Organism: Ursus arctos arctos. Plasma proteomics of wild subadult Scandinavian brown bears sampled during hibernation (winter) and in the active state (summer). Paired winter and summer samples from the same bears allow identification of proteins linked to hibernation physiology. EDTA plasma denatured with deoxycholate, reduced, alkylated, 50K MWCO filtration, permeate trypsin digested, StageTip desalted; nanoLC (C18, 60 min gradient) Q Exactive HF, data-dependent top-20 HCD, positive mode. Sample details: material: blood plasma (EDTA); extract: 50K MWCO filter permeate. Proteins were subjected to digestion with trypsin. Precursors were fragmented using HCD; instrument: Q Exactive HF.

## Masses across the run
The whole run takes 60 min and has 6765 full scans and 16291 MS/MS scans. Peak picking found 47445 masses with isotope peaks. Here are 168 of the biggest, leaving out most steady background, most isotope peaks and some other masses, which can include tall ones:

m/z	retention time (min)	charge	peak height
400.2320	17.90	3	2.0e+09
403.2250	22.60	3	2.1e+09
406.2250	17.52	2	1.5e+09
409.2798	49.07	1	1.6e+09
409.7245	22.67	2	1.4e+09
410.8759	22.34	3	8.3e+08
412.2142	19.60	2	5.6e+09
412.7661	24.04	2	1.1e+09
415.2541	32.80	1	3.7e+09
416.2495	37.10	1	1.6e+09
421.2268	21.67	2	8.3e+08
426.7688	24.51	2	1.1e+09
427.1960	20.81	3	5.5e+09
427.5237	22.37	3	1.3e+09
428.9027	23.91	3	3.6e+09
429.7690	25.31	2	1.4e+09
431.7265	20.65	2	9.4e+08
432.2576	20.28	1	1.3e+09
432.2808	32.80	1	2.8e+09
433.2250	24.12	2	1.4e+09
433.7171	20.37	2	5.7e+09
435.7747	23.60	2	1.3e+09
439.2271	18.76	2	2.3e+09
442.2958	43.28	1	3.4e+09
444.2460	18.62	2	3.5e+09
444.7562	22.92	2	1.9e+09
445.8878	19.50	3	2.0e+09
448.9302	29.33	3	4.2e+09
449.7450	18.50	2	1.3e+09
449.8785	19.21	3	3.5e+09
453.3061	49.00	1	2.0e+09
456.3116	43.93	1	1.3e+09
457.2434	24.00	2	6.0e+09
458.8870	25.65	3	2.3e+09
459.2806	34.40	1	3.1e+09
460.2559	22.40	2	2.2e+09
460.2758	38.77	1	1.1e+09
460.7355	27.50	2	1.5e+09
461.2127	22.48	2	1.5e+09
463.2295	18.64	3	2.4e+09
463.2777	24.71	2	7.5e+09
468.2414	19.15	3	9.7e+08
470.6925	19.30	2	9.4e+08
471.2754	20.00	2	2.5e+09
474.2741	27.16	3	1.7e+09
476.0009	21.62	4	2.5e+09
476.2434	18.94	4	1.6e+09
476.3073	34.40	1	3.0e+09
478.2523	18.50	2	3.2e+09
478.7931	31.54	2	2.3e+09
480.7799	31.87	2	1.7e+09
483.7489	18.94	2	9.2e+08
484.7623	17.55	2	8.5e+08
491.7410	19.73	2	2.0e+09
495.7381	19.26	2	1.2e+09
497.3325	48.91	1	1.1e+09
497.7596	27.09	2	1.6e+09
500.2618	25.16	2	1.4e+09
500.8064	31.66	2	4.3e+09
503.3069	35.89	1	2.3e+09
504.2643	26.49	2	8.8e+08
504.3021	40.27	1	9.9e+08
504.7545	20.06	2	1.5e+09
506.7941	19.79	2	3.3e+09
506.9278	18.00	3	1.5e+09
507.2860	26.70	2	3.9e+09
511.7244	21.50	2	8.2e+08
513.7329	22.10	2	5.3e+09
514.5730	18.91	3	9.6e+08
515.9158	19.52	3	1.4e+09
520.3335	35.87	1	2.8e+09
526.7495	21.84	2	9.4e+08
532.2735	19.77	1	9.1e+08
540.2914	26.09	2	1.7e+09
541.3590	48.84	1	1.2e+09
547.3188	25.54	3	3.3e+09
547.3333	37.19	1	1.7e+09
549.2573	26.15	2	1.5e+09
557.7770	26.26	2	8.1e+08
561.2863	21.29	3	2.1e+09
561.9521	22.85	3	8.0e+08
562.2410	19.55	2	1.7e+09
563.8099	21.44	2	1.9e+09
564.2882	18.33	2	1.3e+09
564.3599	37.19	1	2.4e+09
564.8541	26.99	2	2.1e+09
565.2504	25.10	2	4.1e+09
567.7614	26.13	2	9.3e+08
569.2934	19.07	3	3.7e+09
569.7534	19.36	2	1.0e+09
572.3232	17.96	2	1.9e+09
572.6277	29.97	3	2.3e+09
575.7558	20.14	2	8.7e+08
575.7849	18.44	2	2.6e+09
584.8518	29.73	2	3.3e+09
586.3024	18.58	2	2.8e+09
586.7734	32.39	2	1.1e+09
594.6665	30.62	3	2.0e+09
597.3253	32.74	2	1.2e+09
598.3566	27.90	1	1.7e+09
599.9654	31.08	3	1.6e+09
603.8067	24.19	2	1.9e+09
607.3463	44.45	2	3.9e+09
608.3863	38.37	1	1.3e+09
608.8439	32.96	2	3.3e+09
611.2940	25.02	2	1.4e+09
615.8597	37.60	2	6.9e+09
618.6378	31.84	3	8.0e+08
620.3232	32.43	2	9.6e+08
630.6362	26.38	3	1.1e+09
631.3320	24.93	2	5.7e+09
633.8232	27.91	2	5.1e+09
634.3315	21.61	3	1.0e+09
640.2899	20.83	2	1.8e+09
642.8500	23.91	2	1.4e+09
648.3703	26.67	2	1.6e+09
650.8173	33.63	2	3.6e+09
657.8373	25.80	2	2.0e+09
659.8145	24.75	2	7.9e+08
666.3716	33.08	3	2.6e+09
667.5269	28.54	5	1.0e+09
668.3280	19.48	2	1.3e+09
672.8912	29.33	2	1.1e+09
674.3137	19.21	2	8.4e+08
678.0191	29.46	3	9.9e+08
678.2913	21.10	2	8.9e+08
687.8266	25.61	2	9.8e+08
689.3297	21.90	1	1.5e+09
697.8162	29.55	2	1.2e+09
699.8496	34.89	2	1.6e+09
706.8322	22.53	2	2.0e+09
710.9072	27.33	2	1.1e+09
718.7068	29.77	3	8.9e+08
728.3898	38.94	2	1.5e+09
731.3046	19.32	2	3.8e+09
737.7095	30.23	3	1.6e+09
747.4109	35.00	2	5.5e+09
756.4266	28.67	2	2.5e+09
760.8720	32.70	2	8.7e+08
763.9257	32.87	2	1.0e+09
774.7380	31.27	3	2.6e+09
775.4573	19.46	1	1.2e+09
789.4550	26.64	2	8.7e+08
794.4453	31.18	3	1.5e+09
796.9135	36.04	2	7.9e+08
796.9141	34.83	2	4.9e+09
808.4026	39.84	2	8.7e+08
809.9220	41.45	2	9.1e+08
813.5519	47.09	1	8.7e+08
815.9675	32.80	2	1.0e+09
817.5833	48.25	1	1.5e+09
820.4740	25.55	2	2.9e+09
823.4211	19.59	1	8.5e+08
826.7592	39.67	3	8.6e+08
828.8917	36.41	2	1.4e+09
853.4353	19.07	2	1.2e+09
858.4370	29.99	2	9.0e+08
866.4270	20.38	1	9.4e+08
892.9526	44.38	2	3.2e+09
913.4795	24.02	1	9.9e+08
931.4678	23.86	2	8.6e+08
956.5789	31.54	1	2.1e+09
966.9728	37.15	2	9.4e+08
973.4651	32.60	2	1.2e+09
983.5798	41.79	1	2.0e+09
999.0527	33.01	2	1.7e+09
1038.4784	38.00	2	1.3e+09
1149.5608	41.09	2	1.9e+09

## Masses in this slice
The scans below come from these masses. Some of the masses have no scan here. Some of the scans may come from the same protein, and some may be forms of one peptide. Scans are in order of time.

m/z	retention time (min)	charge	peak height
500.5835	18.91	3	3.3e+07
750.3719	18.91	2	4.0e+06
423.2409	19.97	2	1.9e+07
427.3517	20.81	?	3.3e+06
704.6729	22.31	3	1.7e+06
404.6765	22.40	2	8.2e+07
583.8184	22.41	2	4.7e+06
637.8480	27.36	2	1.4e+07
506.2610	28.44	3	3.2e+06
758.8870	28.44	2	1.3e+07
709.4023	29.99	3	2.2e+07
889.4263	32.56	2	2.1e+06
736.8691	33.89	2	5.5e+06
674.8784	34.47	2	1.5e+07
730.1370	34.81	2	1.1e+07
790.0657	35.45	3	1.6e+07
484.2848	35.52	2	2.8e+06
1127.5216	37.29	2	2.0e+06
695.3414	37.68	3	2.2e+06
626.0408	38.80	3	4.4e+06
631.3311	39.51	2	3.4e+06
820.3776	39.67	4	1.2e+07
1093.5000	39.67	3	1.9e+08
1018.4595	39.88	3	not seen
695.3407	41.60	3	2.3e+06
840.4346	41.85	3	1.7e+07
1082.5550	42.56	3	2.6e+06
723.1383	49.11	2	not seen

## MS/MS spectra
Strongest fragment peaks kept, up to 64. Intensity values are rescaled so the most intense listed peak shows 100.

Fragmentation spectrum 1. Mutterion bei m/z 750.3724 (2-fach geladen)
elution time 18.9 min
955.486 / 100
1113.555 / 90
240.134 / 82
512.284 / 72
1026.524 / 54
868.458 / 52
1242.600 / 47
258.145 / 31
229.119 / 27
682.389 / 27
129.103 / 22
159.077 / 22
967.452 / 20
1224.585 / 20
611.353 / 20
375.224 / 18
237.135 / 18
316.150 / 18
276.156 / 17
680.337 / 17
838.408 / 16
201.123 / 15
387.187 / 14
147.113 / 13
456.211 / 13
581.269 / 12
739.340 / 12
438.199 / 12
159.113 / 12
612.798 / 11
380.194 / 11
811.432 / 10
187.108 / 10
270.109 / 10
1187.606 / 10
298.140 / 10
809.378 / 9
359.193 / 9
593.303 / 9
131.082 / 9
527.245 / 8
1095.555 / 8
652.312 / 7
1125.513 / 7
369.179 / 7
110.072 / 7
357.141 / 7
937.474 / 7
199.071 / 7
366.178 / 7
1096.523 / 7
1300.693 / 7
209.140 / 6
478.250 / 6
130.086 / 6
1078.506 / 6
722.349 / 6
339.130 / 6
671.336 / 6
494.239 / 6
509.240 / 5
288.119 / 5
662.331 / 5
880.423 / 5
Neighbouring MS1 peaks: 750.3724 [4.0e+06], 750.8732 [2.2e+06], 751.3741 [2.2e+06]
Proposed peptides:
1. ASVESASGEAVHVEK | 99%
From: Alpha-2-HS-glycoprotein (AHSG, A0A384D8Z2, Ursus maritimus)
Explained peaks: 110.072 = H immonium | 129.103 = y1-H2O | 130.086 = y1-NH3 | 131.082 = a2 | 147.113 = y1 | 159.077 = b2 | 159.113 = internal SV-CO | 187.108 = internal SV | 201.123 = internal VE-CO | 209.140 = internal VH-CO | 229.119 = internal VE | 237.135 = internal VH | 240.134 = b3-H2O | 258.145 = b3 | 270.109 = internal ESA-H2O | 276.156 = y2 | 288.119 = internal ESA | 298.140 = internal SVE-H2O | 316.150 = internal SVE | 359.193 = a4 | 366.178 = internal HVE | 369.179 = b4-H2O | 375.224 = y3 | 387.187 = b4 | 456.211 = b5-H2O | 478.250 = y9^2 | 512.284 = y4 | 527.245 = b6-H2O | 611.353 = y5 | 612.798 = b13^2 | 662.331 = y13-H2O^2 | 671.336 = y13^2 | 682.389 = y6 | 811.432 = y7 | 868.458 = y8 | 937.474 = y9-H2O | 955.486 = y9 | 1026.524 = y10 | 1095.555 = y11-H2O | 1096.523 = y11-NH3 | 1113.555 = y11 | 1125.513 = b12 | 1224.585 = b13 | 1242.600 = y12

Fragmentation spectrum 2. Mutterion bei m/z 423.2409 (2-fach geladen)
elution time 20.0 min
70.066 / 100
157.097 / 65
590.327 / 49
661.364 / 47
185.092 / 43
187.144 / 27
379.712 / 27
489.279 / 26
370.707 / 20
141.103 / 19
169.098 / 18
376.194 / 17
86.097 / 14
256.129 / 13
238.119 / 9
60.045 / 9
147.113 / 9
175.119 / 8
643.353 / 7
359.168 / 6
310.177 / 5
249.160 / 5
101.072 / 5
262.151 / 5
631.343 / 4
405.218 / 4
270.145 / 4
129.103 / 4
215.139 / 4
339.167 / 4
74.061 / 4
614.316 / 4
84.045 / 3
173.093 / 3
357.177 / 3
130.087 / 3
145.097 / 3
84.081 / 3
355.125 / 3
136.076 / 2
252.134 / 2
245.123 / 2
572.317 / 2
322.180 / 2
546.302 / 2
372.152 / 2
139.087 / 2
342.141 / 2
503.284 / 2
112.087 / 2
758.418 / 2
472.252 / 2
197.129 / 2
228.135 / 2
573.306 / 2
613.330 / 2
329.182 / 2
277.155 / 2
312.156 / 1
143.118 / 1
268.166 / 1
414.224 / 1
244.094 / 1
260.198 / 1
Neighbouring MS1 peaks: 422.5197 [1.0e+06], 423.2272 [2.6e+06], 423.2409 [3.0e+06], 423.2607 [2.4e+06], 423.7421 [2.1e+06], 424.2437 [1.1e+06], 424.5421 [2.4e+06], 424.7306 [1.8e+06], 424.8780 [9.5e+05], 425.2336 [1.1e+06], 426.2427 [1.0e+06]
Proposed peptides:
1. TLQDQLK | 45%
2. something unlisted | 55%
From: Golgi membrane protein 1 isoform X1 (GOLM1, A0A8M1F238, Ursus maritimus), if the peptide is right
Explained peaks: 74.061 = a1 | 84.045 = Q-NH3 immonium | 84.081 = K-NH3 immonium | 86.097 = L/I immonium | 101.072 = Q immonium | 129.103 = y1-H2O | 130.087 = y1-NH3 | 147.113 = y1 | 187.144 = a2 | 197.129 = b2-H2O | 215.139 = b2 | 260.198 = y2 | 503.284 = y4 | 613.330 = y5-H2O | 614.316 = y5-NH3 | 631.343 = y5

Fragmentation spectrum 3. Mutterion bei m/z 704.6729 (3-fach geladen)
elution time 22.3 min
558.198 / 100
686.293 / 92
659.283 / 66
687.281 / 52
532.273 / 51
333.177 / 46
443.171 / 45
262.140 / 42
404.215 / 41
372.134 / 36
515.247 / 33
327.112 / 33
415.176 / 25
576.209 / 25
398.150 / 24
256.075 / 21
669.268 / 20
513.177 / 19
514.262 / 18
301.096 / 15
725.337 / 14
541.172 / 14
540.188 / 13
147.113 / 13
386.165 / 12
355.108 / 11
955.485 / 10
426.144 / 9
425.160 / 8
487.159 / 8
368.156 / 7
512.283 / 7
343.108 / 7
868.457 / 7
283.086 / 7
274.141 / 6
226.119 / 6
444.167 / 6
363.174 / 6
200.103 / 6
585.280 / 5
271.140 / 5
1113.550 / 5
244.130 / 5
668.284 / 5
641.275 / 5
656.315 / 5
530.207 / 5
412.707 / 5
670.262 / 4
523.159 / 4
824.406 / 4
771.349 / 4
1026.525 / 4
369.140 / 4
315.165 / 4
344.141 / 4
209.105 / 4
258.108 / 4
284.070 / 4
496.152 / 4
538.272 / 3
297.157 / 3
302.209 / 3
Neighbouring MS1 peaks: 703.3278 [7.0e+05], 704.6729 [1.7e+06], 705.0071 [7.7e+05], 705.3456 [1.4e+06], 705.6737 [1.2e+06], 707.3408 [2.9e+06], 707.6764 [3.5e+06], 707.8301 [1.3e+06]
Proposed peptides:
1. HAFTGAASVES(fo)ASGEAVHVEK | 20%
2. HAFTGAAS(fo)VESASGEAVHVEK | 10%
3. something unlisted | 70%
The site of the modification is ambiguous.
From: Alpha-2-HS-glycoprotein (AHSG, A0A384D8Z2, Ursus maritimus), if the peptide is right
Explained peaks (top candidate): 147.113 = y1 | 209.105 = b2 | 363.174 = b8-H2O^2 | 412.707 = b9-H2O^2 | 512.283 = y4 | 585.280 = b6 | 656.315 = b7 | 725.337 = b8-H2O | 824.406 = b9-H2O | 868.457 = y8 | 955.485 = y9 | 1026.525 = y10

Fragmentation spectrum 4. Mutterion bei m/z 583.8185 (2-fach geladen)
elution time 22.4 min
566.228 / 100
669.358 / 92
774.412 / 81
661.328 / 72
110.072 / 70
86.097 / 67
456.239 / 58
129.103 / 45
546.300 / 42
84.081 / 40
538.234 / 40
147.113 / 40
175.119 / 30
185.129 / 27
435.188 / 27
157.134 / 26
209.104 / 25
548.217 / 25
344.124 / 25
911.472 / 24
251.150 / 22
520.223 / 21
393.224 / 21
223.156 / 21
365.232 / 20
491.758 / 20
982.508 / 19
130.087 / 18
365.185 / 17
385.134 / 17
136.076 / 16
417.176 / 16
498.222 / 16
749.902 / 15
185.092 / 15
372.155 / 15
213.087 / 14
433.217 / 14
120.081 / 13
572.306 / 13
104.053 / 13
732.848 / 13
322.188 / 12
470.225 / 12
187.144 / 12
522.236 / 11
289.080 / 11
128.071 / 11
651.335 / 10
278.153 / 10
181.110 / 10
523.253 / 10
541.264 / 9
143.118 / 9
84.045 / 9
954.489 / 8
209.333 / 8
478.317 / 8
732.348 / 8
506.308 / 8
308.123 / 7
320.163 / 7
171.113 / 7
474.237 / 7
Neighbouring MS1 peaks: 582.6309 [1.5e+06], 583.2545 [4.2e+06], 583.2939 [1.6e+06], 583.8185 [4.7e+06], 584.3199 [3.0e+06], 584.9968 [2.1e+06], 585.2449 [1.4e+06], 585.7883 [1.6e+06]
Proposed peptides:
1. ALAHLDLSGNR | 99%
From: Leucine rich alpha-2-glycoprotein 1 (LRG1, A0A452RY42, Ursus americanus)
Explained peaks: 86.097 = L/I immonium | 110.072 = H immonium | 157.134 = a2 | 175.119 = y1 | 185.129 = b2 | 322.188 = internal LAH | 365.232 = a4 | 393.224 = b4 | 433.217 = y4 | 456.239 = y8^2 | 478.317 = a5 | 491.758 = y9^2 | 506.308 = b5 | 546.300 = y5 | 661.328 = y6 | 774.412 = y7 | 911.472 = y8 | 982.508 = y9

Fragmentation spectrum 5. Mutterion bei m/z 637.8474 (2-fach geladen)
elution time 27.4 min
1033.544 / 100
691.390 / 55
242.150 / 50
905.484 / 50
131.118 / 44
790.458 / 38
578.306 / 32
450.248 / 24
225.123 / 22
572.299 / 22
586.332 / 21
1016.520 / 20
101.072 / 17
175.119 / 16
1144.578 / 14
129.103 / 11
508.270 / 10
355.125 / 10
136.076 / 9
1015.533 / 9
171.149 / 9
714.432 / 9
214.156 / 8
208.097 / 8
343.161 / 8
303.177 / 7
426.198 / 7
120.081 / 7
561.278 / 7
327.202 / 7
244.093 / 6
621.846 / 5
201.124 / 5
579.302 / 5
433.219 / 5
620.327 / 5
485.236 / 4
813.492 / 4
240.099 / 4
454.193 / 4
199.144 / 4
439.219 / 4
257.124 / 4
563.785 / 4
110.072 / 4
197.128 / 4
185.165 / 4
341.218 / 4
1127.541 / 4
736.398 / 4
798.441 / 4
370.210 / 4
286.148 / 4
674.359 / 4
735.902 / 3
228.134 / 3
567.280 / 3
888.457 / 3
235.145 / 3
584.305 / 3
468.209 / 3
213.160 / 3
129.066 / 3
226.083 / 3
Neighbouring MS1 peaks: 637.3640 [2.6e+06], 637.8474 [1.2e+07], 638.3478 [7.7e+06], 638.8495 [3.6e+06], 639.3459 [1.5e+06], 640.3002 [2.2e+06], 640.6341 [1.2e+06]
Proposed peptides:
1. LQQDVLQFQR | 99%
From: Golgi membrane protein 1 isoform X1 (GOLM1, A0A8M1F238, Ursus maritimus)
Explained peaks: 101.072 = Q immonium | 120.081 = F immonium | 175.119 = y1 | 185.165 = internal VL-CO | 213.160 = internal VL | 214.156 = a2 | 225.123 = b2-NH3 | 242.150 = b2 | 244.093 = internal QD | 257.124 = internal QQ | 286.148 = y2-NH3 | 303.177 = y2 | 341.218 = internal VLQ | 343.161 = internal QDV | 370.210 = b3 | 433.219 = y3-NH3 | 450.248 = y3 | 468.209 = b4-NH3 | 485.236 = b4 | 508.270 = y8-H2O^2 | 561.278 = y4-NH3 | 567.280 = b5-NH3 | 572.299 = y9-H2O^2 | 578.306 = y4 | 584.305 = b5 | 674.359 = y5-NH3 | 691.390 = y5 | 790.458 = y6 | 888.457 = y7-NH3 | 905.484 = y7 | 1015.533 = y8-H2O | 1016.520 = y8-NH3 | 1033.544 = y8 | 1144.578 = y9-NH3

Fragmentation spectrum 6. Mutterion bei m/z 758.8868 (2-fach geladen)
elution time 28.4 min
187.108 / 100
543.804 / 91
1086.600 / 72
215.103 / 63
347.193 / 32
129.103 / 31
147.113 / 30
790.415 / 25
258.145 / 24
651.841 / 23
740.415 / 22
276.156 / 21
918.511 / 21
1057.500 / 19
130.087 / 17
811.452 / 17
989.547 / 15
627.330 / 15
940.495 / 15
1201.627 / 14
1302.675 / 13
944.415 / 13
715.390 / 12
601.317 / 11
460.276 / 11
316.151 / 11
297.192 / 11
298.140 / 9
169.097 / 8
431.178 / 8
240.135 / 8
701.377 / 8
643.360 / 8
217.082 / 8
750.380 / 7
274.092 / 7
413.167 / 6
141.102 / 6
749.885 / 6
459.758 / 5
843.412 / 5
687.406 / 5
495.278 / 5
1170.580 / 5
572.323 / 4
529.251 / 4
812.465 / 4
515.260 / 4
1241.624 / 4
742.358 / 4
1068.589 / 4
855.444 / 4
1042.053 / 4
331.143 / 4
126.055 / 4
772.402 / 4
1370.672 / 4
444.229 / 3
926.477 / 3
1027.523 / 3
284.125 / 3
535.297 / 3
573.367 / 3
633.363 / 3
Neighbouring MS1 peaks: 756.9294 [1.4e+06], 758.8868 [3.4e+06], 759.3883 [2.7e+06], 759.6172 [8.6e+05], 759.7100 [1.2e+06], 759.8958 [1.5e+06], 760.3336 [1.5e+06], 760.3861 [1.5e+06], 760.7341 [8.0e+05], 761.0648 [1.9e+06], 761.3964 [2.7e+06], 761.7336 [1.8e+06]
Proposed peptides:
1. DVTDPAKCNLLAEK | 99%
From: Alpha-2-HS-glycoprotein (AHSG, A0A384D8Z2, Ursus maritimus)
Explained peaks: 129.103 = y1-H2O | 130.087 = y1-NH3 | 141.102 = internal PA-CO | 147.113 = y1 | 169.097 = internal PA | 187.108 = a2 | 215.103 = b2 | 217.082 = internal TD | 258.145 = y2-H2O | 276.156 = y2 | 284.125 = internal DPA | 297.192 = internal PAK | 298.140 = b3-H2O | 316.151 = b3 | 331.143 = internal CNL | 347.193 = y3 | 413.167 = b4-H2O | 431.178 = b4 | 444.229 = internal CNLL | 459.758 = y8^2 | 460.276 = y4 | 495.278 = y9^2 | 529.251 = b10^2 | 543.804 = y10^2 | 573.367 = y5 | 601.317 = y11^2 | 627.330 = internal PAKCNL | 651.841 = y12^2 | 687.406 = y6 | 701.377 = y13^2 | 749.885 = prec-H2O^2 | 750.380 = prec-NH3^2 | 772.402 = y7-H2O | 790.415 = y7 | 918.511 = y8 | 944.415 = b9 | 989.547 = y9 | 1057.500 = b10 | 1068.589 = y10-H2O | 1086.600 = y10 | 1170.580 = b11 | 1201.627 = y11 | 1241.624 = b12 | 1302.675 = y12 | 1370.672 = b13

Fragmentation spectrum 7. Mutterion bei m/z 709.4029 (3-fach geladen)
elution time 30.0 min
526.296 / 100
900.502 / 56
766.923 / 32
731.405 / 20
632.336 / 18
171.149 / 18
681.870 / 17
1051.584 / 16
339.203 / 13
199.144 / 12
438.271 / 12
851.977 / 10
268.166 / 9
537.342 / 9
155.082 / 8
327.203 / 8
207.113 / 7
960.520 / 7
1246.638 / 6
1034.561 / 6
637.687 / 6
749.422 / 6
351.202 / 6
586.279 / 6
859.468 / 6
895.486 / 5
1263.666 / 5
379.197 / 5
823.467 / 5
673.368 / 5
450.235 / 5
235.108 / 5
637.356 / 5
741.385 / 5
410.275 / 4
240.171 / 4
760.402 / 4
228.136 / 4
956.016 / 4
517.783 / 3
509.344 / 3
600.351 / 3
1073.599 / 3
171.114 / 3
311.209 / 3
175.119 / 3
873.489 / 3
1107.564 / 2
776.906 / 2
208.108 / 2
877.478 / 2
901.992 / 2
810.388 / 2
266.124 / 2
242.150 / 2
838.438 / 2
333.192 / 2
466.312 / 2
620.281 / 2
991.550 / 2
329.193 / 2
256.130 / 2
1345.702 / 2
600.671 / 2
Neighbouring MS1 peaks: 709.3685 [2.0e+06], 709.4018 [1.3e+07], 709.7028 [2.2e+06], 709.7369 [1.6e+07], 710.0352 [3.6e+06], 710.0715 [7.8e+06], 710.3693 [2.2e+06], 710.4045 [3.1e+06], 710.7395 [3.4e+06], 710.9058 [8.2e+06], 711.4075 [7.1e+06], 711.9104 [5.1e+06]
Proposed peptides:
1. VVQPGIAVVPDPVLRPC(cam)PGR | 99%
From: Alpha-2-HS-glycoprotein (AHSG, A0A384D8Z2, Ursus maritimus)
Explained peaks: 155.082 = internal PG | 171.114 = internal GI | 171.149 = a2 | 175.119 = y1 | 199.144 = b2 | 228.136 = internal VQ | 242.150 = internal GIA | 268.166 = internal PGI | 327.203 = b3 | 329.193 = y3 | 339.203 = internal PGIA | 438.271 = internal PGIAV | 466.312 = internal PVLR | 517.783 = y9-NH3^2 | 526.296 = y9^2 | 537.342 = internal PGIAVV | 586.279 = y5 | 600.671 = y17^3 | 632.336 = y11^2 | 681.870 = y12^2 | 731.405 = y13^2 | 766.923 = y14^2 | 823.467 = y15^2 | 838.438 = y7-NH3 | 851.977 = y16^2 | 900.502 = y17^2 | 956.016 = y18-NH3^2 | 1034.561 = y9-NH3 | 1051.584 = y9 | 1246.638 = y11-NH3 | 1263.666 = y11 | 1345.702 = y12-NH3

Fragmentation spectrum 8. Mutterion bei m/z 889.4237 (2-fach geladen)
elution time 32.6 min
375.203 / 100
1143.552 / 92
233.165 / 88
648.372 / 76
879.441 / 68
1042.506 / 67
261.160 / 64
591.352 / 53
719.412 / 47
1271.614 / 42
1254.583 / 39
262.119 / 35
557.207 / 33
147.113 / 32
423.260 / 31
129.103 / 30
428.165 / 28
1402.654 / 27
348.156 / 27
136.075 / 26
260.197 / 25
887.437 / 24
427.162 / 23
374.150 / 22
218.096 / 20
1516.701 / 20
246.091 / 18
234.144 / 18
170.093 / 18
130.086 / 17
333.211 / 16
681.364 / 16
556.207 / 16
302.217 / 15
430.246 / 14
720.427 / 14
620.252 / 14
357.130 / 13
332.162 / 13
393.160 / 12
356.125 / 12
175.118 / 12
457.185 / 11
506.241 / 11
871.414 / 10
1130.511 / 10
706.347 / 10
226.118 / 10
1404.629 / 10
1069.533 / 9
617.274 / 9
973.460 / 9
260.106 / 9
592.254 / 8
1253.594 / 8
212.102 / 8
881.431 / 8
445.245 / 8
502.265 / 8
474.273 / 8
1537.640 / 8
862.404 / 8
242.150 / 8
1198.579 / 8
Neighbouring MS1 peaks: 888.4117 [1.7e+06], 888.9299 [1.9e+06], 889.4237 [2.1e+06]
Proposed peptides:
1. LFNMQTYC(cam)AGPAYLK as its M+1 isotope | 90%
From: Carboxypeptidase N subunit 2 (CPN2, A0A8M1F2X0, Ursus maritimus)
Explained peaks: 129.103 = y1-H2O | 130.086 = y1-NH3 | 136.075 = Y immonium | 147.113 = y1 | 218.096 = internal NM-CO | 226.118 = internal AGP | 233.165 = a2 | 246.091 = internal NM | 260.106 = internal MQ | 260.197 = y2 | 261.160 = b2 | 262.119 = internal FN | 332.162 = internal PAY | 374.150 = internal NMQ | 375.203 = b3 | 393.160 = internal FNM | 423.260 = y3 | 445.245 = internal PAYL | 506.241 = b4 | 591.352 = y5 | 617.274 = b5-NH3 | 648.372 = y6 | 719.412 = y7 | 879.441 = y8 | 1042.506 = y9 | 1143.552 = y10 | 1253.594 = y11-H2O | 1254.583 = y11-NH3 | 1271.614 = y11 | 1402.654 = y12 | 1516.701 = y13

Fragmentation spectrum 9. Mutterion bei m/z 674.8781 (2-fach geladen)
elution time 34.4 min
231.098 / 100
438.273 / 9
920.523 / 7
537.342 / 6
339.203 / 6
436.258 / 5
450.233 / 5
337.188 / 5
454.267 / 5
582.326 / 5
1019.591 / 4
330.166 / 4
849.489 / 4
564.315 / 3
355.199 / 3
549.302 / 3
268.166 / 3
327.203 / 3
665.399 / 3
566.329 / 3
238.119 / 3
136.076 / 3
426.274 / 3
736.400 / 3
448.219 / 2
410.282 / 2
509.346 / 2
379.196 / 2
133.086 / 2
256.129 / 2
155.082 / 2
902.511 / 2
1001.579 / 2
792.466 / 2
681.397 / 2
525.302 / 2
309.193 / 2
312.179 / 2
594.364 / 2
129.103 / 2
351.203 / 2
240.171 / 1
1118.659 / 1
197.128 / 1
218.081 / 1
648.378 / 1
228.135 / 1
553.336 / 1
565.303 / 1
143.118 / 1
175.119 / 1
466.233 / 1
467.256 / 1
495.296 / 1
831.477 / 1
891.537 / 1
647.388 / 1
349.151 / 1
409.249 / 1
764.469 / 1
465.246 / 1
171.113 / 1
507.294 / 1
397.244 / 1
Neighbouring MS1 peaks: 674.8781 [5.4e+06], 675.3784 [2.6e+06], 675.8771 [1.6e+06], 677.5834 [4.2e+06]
Proposed peptides:
1. GPTVVQPGIAVVPD | 99%
From: Alpha-2-HS-glycoprotein (AHSG, A0A384D8Z2, Ursus maritimus)
Explained peaks: 143.118 = internal GI-CO | 155.082 = b2 | 171.113 = internal GI | 197.128 = internal VP | 228.135 = a3 | 231.098 = y2 | 238.119 = b3-H2O | 256.129 = b3 | 268.166 = internal PGI | 327.203 = a4 | 330.166 = y3 | 337.188 = b4-H2O | 339.203 = internal PGIA | 355.199 = b4 | 397.244 = internal PTVV | 426.274 = a5 | 436.258 = b5-H2O | 438.273 = internal PGIAV | 454.267 = b5 | 525.302 = internal PTVVQ | 537.342 = internal PGIAVV | 564.315 = b6-H2O | 565.303 = b6-NH3 | 582.326 = b6 | 736.400 = b8 | 831.477 = b9-H2O | 849.489 = b9 | 902.511 = b10-H2O | 920.523 = b10 | 1001.579 = b11-H2O | 1019.591 = b11 | 1118.659 = b12

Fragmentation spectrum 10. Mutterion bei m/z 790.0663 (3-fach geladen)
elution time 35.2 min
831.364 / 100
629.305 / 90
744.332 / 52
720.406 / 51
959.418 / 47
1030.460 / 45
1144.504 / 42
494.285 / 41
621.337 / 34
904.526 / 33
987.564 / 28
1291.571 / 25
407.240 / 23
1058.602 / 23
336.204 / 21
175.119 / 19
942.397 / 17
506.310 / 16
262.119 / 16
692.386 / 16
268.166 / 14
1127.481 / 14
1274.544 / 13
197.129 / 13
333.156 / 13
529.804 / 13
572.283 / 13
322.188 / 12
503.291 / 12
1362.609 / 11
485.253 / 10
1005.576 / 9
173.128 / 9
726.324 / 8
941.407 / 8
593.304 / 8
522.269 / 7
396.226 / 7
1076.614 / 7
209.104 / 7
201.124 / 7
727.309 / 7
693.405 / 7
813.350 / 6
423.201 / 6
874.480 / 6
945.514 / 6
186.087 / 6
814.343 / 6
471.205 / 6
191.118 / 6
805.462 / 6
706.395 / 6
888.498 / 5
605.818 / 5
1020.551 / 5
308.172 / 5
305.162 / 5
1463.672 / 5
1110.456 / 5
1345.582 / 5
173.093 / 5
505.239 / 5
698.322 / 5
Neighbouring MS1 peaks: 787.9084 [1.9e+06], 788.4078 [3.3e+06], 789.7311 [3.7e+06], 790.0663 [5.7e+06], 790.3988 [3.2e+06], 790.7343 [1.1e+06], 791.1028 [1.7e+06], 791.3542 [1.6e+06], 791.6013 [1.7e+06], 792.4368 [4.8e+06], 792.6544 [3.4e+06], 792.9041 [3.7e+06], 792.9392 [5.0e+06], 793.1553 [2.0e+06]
Proposed peptides:
1. VVHAVDVALTAFNAQSN(deam)GSYFR as its M+1 isotope | 90%
From: Alpha-2-HS-glycoprotein (AHSG, A0A384D8Z2, Ursus maritimus)
Explained peaks: 173.093 = internal TA | 175.119 = y1 | 186.087 = internal NA | 209.104 = internal HA | 262.119 = internal FN | 305.162 = y2-NH3 | 308.172 = internal VHA | 322.188 = y2 | 333.156 = internal AFN | 336.204 = b3 | 396.226 = b8^2 | 407.240 = b4 | 423.201 = internal HAVD | 471.205 = y8-H2O^2 | 485.253 = y3 | 494.285 = b10-H2O^2 | 503.291 = b10^2 | 506.310 = b5 | 529.804 = b11-H2O^2 | 572.283 = y4 | 621.337 = b6 | 629.305 = y5 | 720.406 = b7 | 726.324 = y6-H2O | 727.309 = y6-NH3 | 744.332 = y6 | 813.350 = y7-H2O | 814.343 = y7-NH3 | 831.364 = y7 | 904.526 = b9 | 941.407 = y8-H2O | 942.397 = y8-NH3 | 959.418 = y8 | 987.564 = b10-H2O | 1005.576 = b10 | 1030.460 = y9 | 1058.602 = b11-H2O | 1076.614 = b11 | 1127.481 = y10-NH3 | 1144.504 = y10 | 1274.544 = y11-NH3 | 1291.571 = y11 | 1345.582 = y12-NH3 | 1362.609 = y12

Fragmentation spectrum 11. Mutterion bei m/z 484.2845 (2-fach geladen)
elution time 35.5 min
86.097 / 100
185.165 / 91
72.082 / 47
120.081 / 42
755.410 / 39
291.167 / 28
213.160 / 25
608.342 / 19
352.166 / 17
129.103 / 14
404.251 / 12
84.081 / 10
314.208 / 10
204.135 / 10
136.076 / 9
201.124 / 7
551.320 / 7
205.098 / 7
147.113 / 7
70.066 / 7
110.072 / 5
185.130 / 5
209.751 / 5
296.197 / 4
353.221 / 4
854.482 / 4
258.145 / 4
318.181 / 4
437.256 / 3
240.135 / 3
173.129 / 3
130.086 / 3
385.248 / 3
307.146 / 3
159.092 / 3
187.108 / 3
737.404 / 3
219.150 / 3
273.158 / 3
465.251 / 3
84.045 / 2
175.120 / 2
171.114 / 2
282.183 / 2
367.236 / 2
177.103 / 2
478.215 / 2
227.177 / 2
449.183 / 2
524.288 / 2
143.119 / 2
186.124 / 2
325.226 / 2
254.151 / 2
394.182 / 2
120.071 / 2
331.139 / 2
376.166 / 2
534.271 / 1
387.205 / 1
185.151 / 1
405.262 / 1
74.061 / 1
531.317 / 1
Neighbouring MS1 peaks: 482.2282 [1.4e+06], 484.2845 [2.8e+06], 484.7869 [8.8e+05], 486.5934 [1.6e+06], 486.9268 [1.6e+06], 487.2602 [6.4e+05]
Proposed peptides:
1. LVFGFLSGK | 99%
From: Purine nucleoside phosphorylase (LOC103656309, A0A384BIB6, Ursus maritimus)
Explained peaks: 72.082 = V immonium | 84.081 = K-NH3 immonium | 86.097 = L/I immonium | 120.081 = F immonium | 129.103 = y1-H2O | 130.086 = y1-NH3 | 147.113 = y1 | 173.129 = internal LS-CO | 177.103 = internal FG-CO | 185.165 = a2 | 186.124 = y2-H2O | 187.108 = y2-NH3 | 201.124 = internal LS | 204.135 = y2 | 205.098 = internal FG | 213.160 = b2 | 240.135 = internal LSG-H2O | 258.145 = internal LSG | 273.158 = y3-H2O | 291.167 = y3 | 318.181 = internal GFL | 352.166 = internal FGF | 404.251 = y4 | 465.251 = internal FGFL | 551.320 = y5 | 608.342 = y6 | 737.404 = y7-H2O | 755.410 = y7 | 854.482 = y8

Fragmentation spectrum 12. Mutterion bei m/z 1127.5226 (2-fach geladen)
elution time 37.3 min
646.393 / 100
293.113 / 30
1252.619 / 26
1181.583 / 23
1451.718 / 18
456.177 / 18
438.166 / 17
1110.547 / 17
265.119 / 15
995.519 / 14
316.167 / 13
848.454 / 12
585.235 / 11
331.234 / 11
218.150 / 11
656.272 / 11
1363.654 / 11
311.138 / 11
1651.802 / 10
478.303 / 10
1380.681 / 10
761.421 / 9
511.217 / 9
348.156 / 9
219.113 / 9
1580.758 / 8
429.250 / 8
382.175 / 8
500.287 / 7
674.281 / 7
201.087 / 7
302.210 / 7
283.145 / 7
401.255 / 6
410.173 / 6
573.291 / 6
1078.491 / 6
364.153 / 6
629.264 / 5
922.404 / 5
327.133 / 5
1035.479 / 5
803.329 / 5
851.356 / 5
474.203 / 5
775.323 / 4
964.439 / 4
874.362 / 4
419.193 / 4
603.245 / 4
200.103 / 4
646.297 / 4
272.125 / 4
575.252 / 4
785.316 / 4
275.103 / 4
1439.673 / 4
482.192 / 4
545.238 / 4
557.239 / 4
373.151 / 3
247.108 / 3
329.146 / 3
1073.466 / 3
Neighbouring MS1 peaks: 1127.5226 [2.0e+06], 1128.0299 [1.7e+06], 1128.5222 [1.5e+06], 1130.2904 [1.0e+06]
Proposed peptides:
1. EYYFAEAQAADFSDPAFIAK | 99%
From: Serpin family D member 1 (SERPIND1, A0A452QRX9, Ursus americanus)
Explained peaks: 200.103 = internal AQ | 201.087 = internal AE | 218.150 = y2 | 219.113 = internal FA | 265.119 = a2 | 272.125 = internal AEA | 275.103 = b2-H2O | 283.145 = internal YF-CO | 293.113 = b2 | 311.138 = internal YF | 316.167 = internal PAF | 327.133 = internal YY | 329.146 = internal EAQ | 331.234 = y3 | 348.156 = internal FAE | 382.175 = internal YFA | 419.193 = internal FAEA | 429.250 = internal PAFI | 438.166 = b3-H2O | 456.177 = b3 | 474.203 = internal YYF | 478.303 = y4 | 500.287 = internal PAFIA | 511.217 = internal YFAE | 545.238 = internal YYFA | 575.252 = a4 | 585.235 = b4-H2O | 603.245 = b4 | 646.393 = y6 | 656.272 = b5-H2O | 674.281 = b5 | 761.421 = y7 | 785.316 = b6-H2O | 803.329 = b6 | 848.454 = y8 | 874.362 = b7 | 995.519 = y9 | 1073.466 = b9 | 1110.547 = y10 | 1181.583 = y11 | 1252.619 = y12 | 1363.654 = y13-NH3 | 1380.681 = y13 | 1451.718 = y14 | 1580.758 = y15 | 1651.802 = y16

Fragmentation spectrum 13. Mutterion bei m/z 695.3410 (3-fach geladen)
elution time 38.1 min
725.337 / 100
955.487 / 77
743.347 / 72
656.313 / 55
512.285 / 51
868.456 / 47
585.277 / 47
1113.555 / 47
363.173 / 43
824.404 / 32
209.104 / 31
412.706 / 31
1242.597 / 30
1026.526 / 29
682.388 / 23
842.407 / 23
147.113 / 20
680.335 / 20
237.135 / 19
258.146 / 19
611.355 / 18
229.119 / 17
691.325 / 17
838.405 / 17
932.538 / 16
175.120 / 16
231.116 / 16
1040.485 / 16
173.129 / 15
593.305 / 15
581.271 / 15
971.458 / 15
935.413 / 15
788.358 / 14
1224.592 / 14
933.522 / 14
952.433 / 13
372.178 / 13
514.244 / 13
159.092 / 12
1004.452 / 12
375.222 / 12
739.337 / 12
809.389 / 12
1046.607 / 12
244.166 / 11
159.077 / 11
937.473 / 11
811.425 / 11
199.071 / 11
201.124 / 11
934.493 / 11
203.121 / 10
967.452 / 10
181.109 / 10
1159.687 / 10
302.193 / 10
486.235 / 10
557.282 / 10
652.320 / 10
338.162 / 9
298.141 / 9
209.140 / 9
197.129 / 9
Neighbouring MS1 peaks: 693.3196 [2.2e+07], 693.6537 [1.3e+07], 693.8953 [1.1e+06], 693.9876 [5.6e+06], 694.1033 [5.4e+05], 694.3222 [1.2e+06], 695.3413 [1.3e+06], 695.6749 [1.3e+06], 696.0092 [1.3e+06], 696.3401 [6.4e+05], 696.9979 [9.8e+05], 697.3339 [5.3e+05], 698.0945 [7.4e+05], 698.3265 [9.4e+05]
Against scan 1, the neutral mass is about 584.27 Da heavier. Shared peaks include scan 1's y5, y6, y7, y8, y9, y10, y11 and y12. Shifted by that mass: scan 1's b2 to 743.347 (b8 here), b3 to 842.407 (b9 here), b4 to 971.458 (b10 here).
Proposed peptides:
1. HAFTGAASVESASGEAVHVEK | 99%
From: Alpha-2-HS-glycoprotein (AHSG, A0A384D8Z2, Ursus maritimus)
Explained peaks: 147.113 = y1 | 159.077 = internal TG | 181.109 = a2 | 201.124 = internal VE-CO | 209.104 = b2 | 209.140 = internal VH-CO | 229.119 = internal VE | 237.135 = internal VH | 258.146 = y2-H2O | 338.162 = b3-H2O | 363.173 = b8-H2O^2 | 372.178 = b8^2 | 375.222 = y3 | 412.706 = b9-H2O^2 | 486.235 = b10^2 | 512.285 = y4 | 514.244 = b5 | 557.282 = y11^2 | 585.277 = b6 | 611.355 = y5 | 656.313 = b7 | 682.388 = y6 | 725.337 = b8-H2O | 743.347 = b8 | 811.425 = y7 | 824.404 = b9-H2O | 842.407 = b9 | 868.456 = y8 | 937.473 = y9-H2O | 955.487 = y9 | 971.458 = b10 | 1026.526 = y10 | 1040.485 = b11-H2O | 1113.555 = y11 | 1224.592 = y12-H2O | 1242.597 = y12

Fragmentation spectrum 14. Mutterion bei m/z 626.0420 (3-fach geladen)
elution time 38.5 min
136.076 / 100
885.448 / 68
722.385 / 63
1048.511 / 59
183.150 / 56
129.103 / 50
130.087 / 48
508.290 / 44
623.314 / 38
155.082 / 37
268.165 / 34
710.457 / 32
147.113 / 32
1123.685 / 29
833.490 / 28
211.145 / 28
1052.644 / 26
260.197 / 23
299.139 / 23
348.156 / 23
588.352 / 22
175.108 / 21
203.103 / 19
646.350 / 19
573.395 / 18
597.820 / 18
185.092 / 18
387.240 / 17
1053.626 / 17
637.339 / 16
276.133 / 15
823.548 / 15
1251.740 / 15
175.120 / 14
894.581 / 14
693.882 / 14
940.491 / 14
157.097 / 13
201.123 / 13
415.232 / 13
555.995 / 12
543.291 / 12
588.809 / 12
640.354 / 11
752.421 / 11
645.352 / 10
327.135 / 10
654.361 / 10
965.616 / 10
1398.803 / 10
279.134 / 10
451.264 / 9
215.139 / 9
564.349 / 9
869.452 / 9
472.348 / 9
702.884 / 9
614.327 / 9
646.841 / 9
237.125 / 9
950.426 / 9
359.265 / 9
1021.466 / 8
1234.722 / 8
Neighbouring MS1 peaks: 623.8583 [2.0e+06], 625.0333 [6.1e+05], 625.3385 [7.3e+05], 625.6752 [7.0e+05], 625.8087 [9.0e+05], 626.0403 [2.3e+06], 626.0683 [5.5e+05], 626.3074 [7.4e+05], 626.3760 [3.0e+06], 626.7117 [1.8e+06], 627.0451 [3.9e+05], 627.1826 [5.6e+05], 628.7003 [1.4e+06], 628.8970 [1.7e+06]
Proposed peptides:
1. LPPGLFQASAALHTLVLK | 99%
From: Leucine rich alpha-2-glycoprotein 1 (LRG1, A0A452RY42, Ursus americanus)
Explained peaks: 129.103 = y1-H2O | 130.087 = y1-NH3 | 147.113 = y1 | 183.150 = a2 | 211.145 = b2 | 260.197 = y2 | 268.165 = internal PGL | 359.265 = y3 | 415.232 = internal PGLF | 451.264 = internal HTLV | 472.348 = y4 | 543.291 = internal PGLFQ | 555.995 = y16^3 | 573.395 = y5 | 614.327 = internal PGLFQA | 693.882 = b14-H2O^2 | 702.884 = b14^2 | 710.457 = y6 | 823.548 = y7 | 833.490 = y16^2 | 894.581 = y8 | 965.616 = y9 | 1052.644 = y10 | 1123.685 = y11 | 1234.722 = y12-NH3 | 1251.740 = y12 | 1398.803 = y13
Another precursor seems to contribute: TTYYVDFSVR [z=2] - 175.120 = y1 | 203.103 = b2 | 508.290 = y4 | 623.314 = y5 | 722.385 = y6 | 885.448 = y7 | 1048.511 = y8

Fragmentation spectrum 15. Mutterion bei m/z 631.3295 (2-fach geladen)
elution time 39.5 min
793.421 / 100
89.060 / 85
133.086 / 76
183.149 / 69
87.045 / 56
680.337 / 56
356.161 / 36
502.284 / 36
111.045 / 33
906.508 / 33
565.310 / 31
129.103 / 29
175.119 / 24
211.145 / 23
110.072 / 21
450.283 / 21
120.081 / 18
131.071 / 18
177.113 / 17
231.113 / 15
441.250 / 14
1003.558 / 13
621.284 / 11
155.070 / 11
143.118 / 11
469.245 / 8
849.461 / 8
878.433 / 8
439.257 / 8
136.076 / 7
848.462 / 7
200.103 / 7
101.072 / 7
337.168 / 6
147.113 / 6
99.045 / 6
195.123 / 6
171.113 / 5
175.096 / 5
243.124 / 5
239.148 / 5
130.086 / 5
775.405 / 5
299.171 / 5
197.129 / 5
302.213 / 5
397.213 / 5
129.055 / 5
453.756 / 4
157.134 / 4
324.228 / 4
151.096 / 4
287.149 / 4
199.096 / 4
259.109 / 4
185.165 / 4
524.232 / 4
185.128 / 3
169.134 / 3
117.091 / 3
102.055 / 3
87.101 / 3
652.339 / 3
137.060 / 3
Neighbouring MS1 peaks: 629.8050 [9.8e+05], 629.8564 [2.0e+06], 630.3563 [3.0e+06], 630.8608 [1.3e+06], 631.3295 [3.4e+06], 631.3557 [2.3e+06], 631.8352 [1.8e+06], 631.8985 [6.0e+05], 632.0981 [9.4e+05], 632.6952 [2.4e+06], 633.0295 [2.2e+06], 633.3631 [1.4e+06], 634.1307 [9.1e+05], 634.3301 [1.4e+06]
Proposed peptides:
1. (pyro)-QFPILDDFKR | 90%
From: Serpin family D member 1 (SERPIND1, A0A452QRX9, Ursus americanus)
Explained peaks: 101.072 = Q immonium | 120.081 = F immonium | 175.119 = y1 | 231.113 = a2 | 259.109 = b2 | 324.228 = internal PIL | 356.161 = b3 | 397.213 = y6^2 | 439.257 = internal PILD | 441.250 = a4 | 450.283 = y3 | 453.756 = y7^2 | 469.245 = b4 | 502.284 = y8^2 | 565.310 = y4 | 680.337 = y5 | 775.405 = y6-H2O | 793.421 = y6 | 906.508 = y7 | 1003.558 = y8

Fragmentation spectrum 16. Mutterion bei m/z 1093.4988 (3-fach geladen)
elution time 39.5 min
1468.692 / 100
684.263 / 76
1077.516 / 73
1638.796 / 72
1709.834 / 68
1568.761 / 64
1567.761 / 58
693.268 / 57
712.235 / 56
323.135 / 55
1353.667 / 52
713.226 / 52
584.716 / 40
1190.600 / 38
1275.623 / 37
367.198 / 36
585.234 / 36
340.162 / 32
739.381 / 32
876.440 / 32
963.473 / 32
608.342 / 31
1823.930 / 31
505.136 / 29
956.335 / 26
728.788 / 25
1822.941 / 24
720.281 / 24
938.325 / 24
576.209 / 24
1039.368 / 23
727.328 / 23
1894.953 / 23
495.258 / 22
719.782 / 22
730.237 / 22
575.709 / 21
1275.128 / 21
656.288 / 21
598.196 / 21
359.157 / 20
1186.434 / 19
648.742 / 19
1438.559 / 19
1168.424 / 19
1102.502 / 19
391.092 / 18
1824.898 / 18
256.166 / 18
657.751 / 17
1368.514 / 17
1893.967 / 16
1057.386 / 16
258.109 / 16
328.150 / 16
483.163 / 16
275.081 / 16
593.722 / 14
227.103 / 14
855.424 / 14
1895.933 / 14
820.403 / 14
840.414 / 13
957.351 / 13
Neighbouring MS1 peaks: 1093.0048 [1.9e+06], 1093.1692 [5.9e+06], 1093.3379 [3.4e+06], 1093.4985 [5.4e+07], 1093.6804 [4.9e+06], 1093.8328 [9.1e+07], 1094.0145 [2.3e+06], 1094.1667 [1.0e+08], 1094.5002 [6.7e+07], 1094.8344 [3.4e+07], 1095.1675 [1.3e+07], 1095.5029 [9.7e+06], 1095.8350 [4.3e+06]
Proposed peptides:
1. QPNC(cam)DDPETEQAALAAVDYINSHMLQGYK | 99%
From: Alpha-2-HS-glycoprotein (AHSG, A0A384D8Z2, Ursus maritimus)
Explained peaks: 227.103 = internal PE | 256.166 = internal AAL | 258.109 = internal EQ | 275.081 = internal NC(cam) | 323.135 = b3-NH3 | 328.150 = internal PET | 340.162 = b3 | 359.157 = internal TEQ | 367.198 = y3 | 391.092 = internal C(cam)DD | 483.163 = b4-NH3 | 495.258 = y4 | 505.136 = internal NC(cam)DD | 598.196 = b5-NH3 | 608.342 = y5 | 656.288 = internal PETEQA | 712.235 = b6-H2O | 713.226 = b6-NH3 | 739.381 = y6 | 855.424 = y15^2 | 876.440 = y7 | 938.325 = b8-H2O | 956.335 = b8 | 963.473 = y8 | 1057.386 = b9 | 1077.516 = y9 | 1168.424 = b10-H2O | 1186.434 = b10 | 1190.600 = y10 | 1275.128 = y23^2 | 1275.623 = y23^2 M+1 | 1353.667 = y11 | 1368.514 = b12-NH3 | 1438.559 = b13-H2O | 1468.692 = y12 | 1567.761 = y13 | 1568.761 = y13 M+1 | 1638.796 = y14 | 1709.834 = y15 | 1893.967 = y17

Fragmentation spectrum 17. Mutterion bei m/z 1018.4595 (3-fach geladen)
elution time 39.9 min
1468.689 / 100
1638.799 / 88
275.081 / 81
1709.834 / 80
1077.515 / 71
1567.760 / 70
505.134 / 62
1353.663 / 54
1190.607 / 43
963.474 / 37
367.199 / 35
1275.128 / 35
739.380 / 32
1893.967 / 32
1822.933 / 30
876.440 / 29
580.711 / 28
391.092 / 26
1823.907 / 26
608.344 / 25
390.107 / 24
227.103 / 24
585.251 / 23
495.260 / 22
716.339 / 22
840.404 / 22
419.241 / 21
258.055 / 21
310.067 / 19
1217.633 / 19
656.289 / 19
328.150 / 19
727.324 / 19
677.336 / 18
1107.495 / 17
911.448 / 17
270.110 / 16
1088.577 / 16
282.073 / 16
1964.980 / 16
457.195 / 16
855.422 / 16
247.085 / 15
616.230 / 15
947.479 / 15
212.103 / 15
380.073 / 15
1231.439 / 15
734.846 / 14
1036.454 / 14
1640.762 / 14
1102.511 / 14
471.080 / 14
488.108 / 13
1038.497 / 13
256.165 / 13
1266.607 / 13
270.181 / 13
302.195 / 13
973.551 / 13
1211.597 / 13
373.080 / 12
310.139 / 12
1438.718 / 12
Relative to scan 16, the neutral mass is about 225.12 Da lighter. The peaks in common include that scan's y11, y12, y13, y14, y15, y15^2, y17 and y23^2.
Proposed peptides:
1. NC(cam)DDPETEQAALAAVDYINSHMLQGYK | 99%
From: Alpha-2-HS-glycoprotein (AHSG, A0A384D8Z2, Ursus maritimus)
Explained peaks: 227.103 = internal PE | 247.085 = a2 | 256.165 = internal AAL | 258.055 = b2-NH3 | 275.081 = b2 | 310.139 = internal PET-H2O | 328.150 = internal PET | 367.199 = y3 | 373.080 = b3-NH3 | 390.107 = b3 | 391.092 = internal C(cam)DD | 457.195 = internal PETE | 488.108 = b4-NH3 | 495.260 = y4 | 505.134 = b4 | 585.251 = internal PETEQ | 608.344 = y5 | 656.289 = internal PETEQA | 677.336 = y11^2 | 734.846 = y12^2 | 739.380 = y6 | 855.422 = y15^2 | 876.440 = y7 | 947.479 = y17^2 | 963.474 = y8 | 1077.515 = y9 | 1190.607 = y10 | 1231.439 = b11 | 1266.607 = y23-NH3^2 | 1275.128 = y23^2 | 1353.663 = y11 | 1468.689 = y12 | 1567.760 = y13 | 1638.799 = y14 | 1709.834 = y15 | 1822.933 = y16 | 1893.967 = y17 | 1964.980 = y18

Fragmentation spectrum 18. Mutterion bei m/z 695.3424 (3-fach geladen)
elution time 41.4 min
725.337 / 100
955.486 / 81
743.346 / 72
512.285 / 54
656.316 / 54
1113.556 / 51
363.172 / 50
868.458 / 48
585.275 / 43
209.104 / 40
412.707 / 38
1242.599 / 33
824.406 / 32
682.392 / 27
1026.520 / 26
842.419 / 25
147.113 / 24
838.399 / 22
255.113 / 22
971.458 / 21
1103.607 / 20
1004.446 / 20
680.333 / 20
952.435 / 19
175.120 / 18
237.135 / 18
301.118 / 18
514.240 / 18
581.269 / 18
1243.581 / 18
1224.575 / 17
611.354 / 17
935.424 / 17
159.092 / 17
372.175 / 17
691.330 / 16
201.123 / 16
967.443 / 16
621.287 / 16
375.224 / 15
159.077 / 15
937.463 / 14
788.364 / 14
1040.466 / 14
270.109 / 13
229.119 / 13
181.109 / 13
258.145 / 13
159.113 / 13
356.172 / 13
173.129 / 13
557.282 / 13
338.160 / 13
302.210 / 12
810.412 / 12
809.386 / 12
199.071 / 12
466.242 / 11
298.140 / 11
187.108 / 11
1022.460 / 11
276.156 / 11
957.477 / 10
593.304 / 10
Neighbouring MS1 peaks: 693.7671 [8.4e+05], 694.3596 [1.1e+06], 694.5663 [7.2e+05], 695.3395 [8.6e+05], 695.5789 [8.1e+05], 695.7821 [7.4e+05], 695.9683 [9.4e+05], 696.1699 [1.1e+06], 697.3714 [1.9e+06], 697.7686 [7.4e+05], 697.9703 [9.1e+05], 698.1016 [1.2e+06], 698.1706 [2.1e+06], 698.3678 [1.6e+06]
Same precursor as scan 13, but 3 min later. Recurring here: that scan's y5, y6, y8, y9, y10, y11, y11^2 and y12.
Proposed peptides:
1. HAFTGAASVESASGEAVHVEK | 99%
From: Alpha-2-HS-glycoprotein (AHSG, A0A384D8Z2, Ursus maritimus)
Explained peaks: 147.113 = y1 | 159.077 = internal TG | 159.113 = internal SV-CO | 181.109 = a2 | 187.108 = internal SV | 201.123 = internal VE-CO | 209.104 = b2 | 229.119 = internal VE | 237.135 = internal VH | 258.145 = y2-H2O | 276.156 = y2 | 338.160 = b3-H2O | 356.172 = b3 | 363.172 = b8-H2O^2 | 372.175 = b8^2 | 375.224 = y3 | 412.707 = b9-H2O^2 | 512.285 = y4 | 514.240 = b5 | 557.282 = y11^2 | 585.275 = b6 | 611.354 = y5 | 656.316 = b7 | 682.392 = y6 | 725.337 = b8-H2O | 743.346 = b8 | 824.406 = b9-H2O | 842.419 = b9 | 868.458 = y8 | 937.463 = y9-H2O | 955.486 = y9 | 971.458 = b10 | 1026.520 = y10 | 1113.556 = y11 | 1224.575 = y12-H2O | 1242.599 = y12

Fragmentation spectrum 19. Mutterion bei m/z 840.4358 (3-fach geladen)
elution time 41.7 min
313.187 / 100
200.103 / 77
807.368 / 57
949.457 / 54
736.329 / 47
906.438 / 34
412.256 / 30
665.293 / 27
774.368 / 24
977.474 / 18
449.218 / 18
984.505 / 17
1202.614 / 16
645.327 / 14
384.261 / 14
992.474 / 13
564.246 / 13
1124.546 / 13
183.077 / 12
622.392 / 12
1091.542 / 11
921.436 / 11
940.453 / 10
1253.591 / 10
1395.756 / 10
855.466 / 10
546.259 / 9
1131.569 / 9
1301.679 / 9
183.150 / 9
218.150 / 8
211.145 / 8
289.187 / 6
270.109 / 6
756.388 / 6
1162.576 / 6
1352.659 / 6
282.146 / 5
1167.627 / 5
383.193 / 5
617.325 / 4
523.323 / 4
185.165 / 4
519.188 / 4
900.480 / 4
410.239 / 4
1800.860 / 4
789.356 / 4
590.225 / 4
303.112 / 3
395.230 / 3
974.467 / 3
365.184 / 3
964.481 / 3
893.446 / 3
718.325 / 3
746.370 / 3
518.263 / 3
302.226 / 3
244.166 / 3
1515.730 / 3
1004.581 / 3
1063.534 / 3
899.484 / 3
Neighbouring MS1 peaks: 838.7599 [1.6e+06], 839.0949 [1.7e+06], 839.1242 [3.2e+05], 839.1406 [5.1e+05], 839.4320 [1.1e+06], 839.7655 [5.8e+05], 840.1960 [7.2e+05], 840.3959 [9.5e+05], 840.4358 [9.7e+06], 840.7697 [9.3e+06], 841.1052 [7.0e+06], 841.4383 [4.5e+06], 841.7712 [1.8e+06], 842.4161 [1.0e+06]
Proposed peptides:
1. AQLVPLPPSTYVEFAVAATDC(cam)AAK | 99%
From: Alpha-2-HS-glycoprotein (AHSG, A0A384D8Z2, Ursus maritimus)
Explained peaks: 183.077 = b2-NH3 | 183.150 = internal PL-CO | 200.103 = b2 | 211.145 = internal PL | 218.150 = y2 | 282.146 = internal PPS | 289.187 = y3 | 303.112 = internal C(cam)AA | 313.187 = b3 | 383.193 = internal PPST | 384.261 = a4 | 395.230 = b4-NH3 | 412.256 = b4 | 449.218 = y4 | 546.259 = internal PPSTY | 564.246 = y5 | 622.392 = b6 | 645.327 = internal PPSTYV | 665.293 = y6 | 718.325 = y7-H2O | 736.329 = y7 | 789.356 = y8-H2O | 807.368 = y8 | 906.438 = y9 | 940.453 = y18-H2O^2 | 949.457 = y18^2 | 977.474 = y10 | 1004.581 = b10 | 1124.546 = y11 | 1253.591 = y12 | 1352.659 = y13 | 1395.756 = b13 | 1515.730 = y14 | 1800.860 = y17

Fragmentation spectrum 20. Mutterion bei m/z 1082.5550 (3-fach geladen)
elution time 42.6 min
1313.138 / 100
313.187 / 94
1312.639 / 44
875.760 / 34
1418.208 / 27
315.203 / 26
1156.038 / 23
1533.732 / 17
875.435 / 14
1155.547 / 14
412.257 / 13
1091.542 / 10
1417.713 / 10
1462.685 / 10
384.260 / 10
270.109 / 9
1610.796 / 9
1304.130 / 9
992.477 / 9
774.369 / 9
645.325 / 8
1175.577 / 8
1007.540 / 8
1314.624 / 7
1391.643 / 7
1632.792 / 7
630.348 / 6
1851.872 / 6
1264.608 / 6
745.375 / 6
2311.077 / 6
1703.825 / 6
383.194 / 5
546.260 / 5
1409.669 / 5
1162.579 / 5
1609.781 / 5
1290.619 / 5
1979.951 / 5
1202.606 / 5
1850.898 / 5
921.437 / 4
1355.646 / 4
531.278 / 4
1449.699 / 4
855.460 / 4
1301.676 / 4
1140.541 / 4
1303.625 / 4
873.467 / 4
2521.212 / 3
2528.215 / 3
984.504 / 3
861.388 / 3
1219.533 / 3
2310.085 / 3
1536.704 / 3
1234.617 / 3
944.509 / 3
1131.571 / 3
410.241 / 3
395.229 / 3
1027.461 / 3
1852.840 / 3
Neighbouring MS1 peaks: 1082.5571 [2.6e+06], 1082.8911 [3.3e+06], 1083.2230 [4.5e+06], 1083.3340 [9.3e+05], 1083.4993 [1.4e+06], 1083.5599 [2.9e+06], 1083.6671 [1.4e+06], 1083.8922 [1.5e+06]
Against scan 19, the neutral mass is about 726.36 Da heavier. The peaks in common include scan 19's b3 and b4. Shifted by that mass: scan 19's y2 to 944.509 (y9 here), y4 to 1175.577 (y11 here), y5 to 1290.619 (y12 here), y6 to 1391.643 (y13 here), y7 to 1462.685 (y14 here).
Proposed peptides:
1. AQLVPLPPSTYVEFAVAATDC(cam)AAKDVTDPAK | 99%
From: Alpha-2-HS-glycoprotein (AHSG, A0A384D8Z2, Ursus maritimus)
Explained peaks: 313.187 = b3 | 315.203 = y3 | 383.194 = internal PPST | 384.260 = a4 | 395.229 = b4-NH3 | 412.257 = b4 | 531.278 = y5 | 546.260 = internal PPSTY | 630.348 = y6 | 645.325 = internal PPSTYV | 745.375 = y7 | 855.460 = y8-H2O | 873.467 = y8 | 944.509 = y9 | 1175.577 = y11 | 1290.619 = y12 | 1303.625 = y25-H2O^2 | 1304.130 = y25-NH3^2 | 1312.639 = y25^2 | 1313.138 = y25^2 M+1 | 1391.643 = y13 | 1417.713 = y27^2 | 1418.208 = y27^2 M+1 | 1462.685 = y14 | 1533.732 = y15 | 1632.792 = y16 | 1703.825 = y17 | 1850.898 = y18 | 1979.951 = y19

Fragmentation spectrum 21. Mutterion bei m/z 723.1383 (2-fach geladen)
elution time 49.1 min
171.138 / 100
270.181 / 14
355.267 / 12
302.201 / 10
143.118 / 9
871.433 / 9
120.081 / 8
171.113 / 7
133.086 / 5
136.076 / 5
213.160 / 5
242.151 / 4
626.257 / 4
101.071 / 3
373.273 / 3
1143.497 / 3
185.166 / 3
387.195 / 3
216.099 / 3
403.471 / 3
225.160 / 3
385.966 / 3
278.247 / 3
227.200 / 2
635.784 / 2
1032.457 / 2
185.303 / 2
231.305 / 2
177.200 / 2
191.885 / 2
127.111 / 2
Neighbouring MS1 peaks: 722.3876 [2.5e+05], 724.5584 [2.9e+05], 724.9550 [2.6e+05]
Proposed peptides: no reliable match

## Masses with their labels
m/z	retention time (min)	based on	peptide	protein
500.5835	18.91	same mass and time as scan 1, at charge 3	ASVESASGEAVHVEK	AHSG
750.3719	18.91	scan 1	ASVESASGEAVHVEK	AHSG
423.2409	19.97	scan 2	TLQDQLK (only a guess)	GOLM1, if the peptide is right
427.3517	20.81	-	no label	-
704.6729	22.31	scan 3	HAFTGAASVES(fo)ASGEAVHVEK (only a guess)	AHSG, if the peptide is right
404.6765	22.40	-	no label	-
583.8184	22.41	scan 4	ALAHLDLSGNR	LRG1
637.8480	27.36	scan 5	LQQDVLQFQR	GOLM1
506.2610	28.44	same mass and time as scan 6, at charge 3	DVTDPAKCNLLAEK	AHSG
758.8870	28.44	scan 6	DVTDPAKCNLLAEK	AHSG
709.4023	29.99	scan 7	VVQPGIAVVPDPVLRPC(cam)PGR	AHSG
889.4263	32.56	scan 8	LFNMQTYC(cam)AGPAYLK as its M+1 isotope	CPN2
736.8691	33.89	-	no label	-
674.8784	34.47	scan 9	GPTVVQPGIAVVPD	AHSG
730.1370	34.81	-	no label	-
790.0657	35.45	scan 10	VVHAVDVALTAFNAQSN(deam)GSYFR as its M+1 isotope	AHSG
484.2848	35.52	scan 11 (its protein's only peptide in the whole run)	LVFGFLSGK	Purine nucleoside phosphorylase (A0A384BIB6) (rests on one peptide)
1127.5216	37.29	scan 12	EYYFAEAQAADFSDPAFIAK	SERPIND1
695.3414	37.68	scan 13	HAFTGAASVESASGEAVHVEK	AHSG
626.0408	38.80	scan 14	LPPGLFQASAALHTLVLK	LRG1
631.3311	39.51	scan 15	(pyro)-QFPILDDFKR	SERPIND1
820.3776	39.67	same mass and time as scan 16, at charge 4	QPNC(cam)DDPETEQAALAAVDYINSHMLQGYK	AHSG
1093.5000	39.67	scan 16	QPNC(cam)DDPETEQAALAAVDYINSHMLQGYK	AHSG
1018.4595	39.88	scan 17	NC(cam)DDPETEQAALAAVDYINSHMLQGYK	AHSG
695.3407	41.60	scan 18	HAFTGAASVESASGEAVHVEK	AHSG
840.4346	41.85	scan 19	AQLVPLPPSTYVEFAVAATDC(cam)AAK	AHSG
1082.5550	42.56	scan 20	AQLVPLPPSTYVEFAVAATDC(cam)AAKDVTDPAK	AHSG
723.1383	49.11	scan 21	no label	-

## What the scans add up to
- Scans 1, 6, 7, 9, 10, 13, 16, 17, 18, 19 and 20: 10 peptides of Alpha-2-HS-glycoprotein (AHSG, A0A384D8Z2, Ursus maritimus). These scans cover residues 29-57, 160-181, 188-225 and 315-358 of its 364 residues. Scan 3 may belong here too.
- Scans 4 and 14: 2 peptides of Leucine rich alpha-2-glycoprotein 1 (LRG1, A0A452RY42, Ursus americanus). These scans cover residues 138-155 and 172-182 of its 354 residues.
- Scans 12 and 15: 2 peptides of Serpin family D member 1 (SERPIND1, A0A452QRX9, Ursus americanus). These scans cover residues 226-235 and 239-258 of its 496 residues.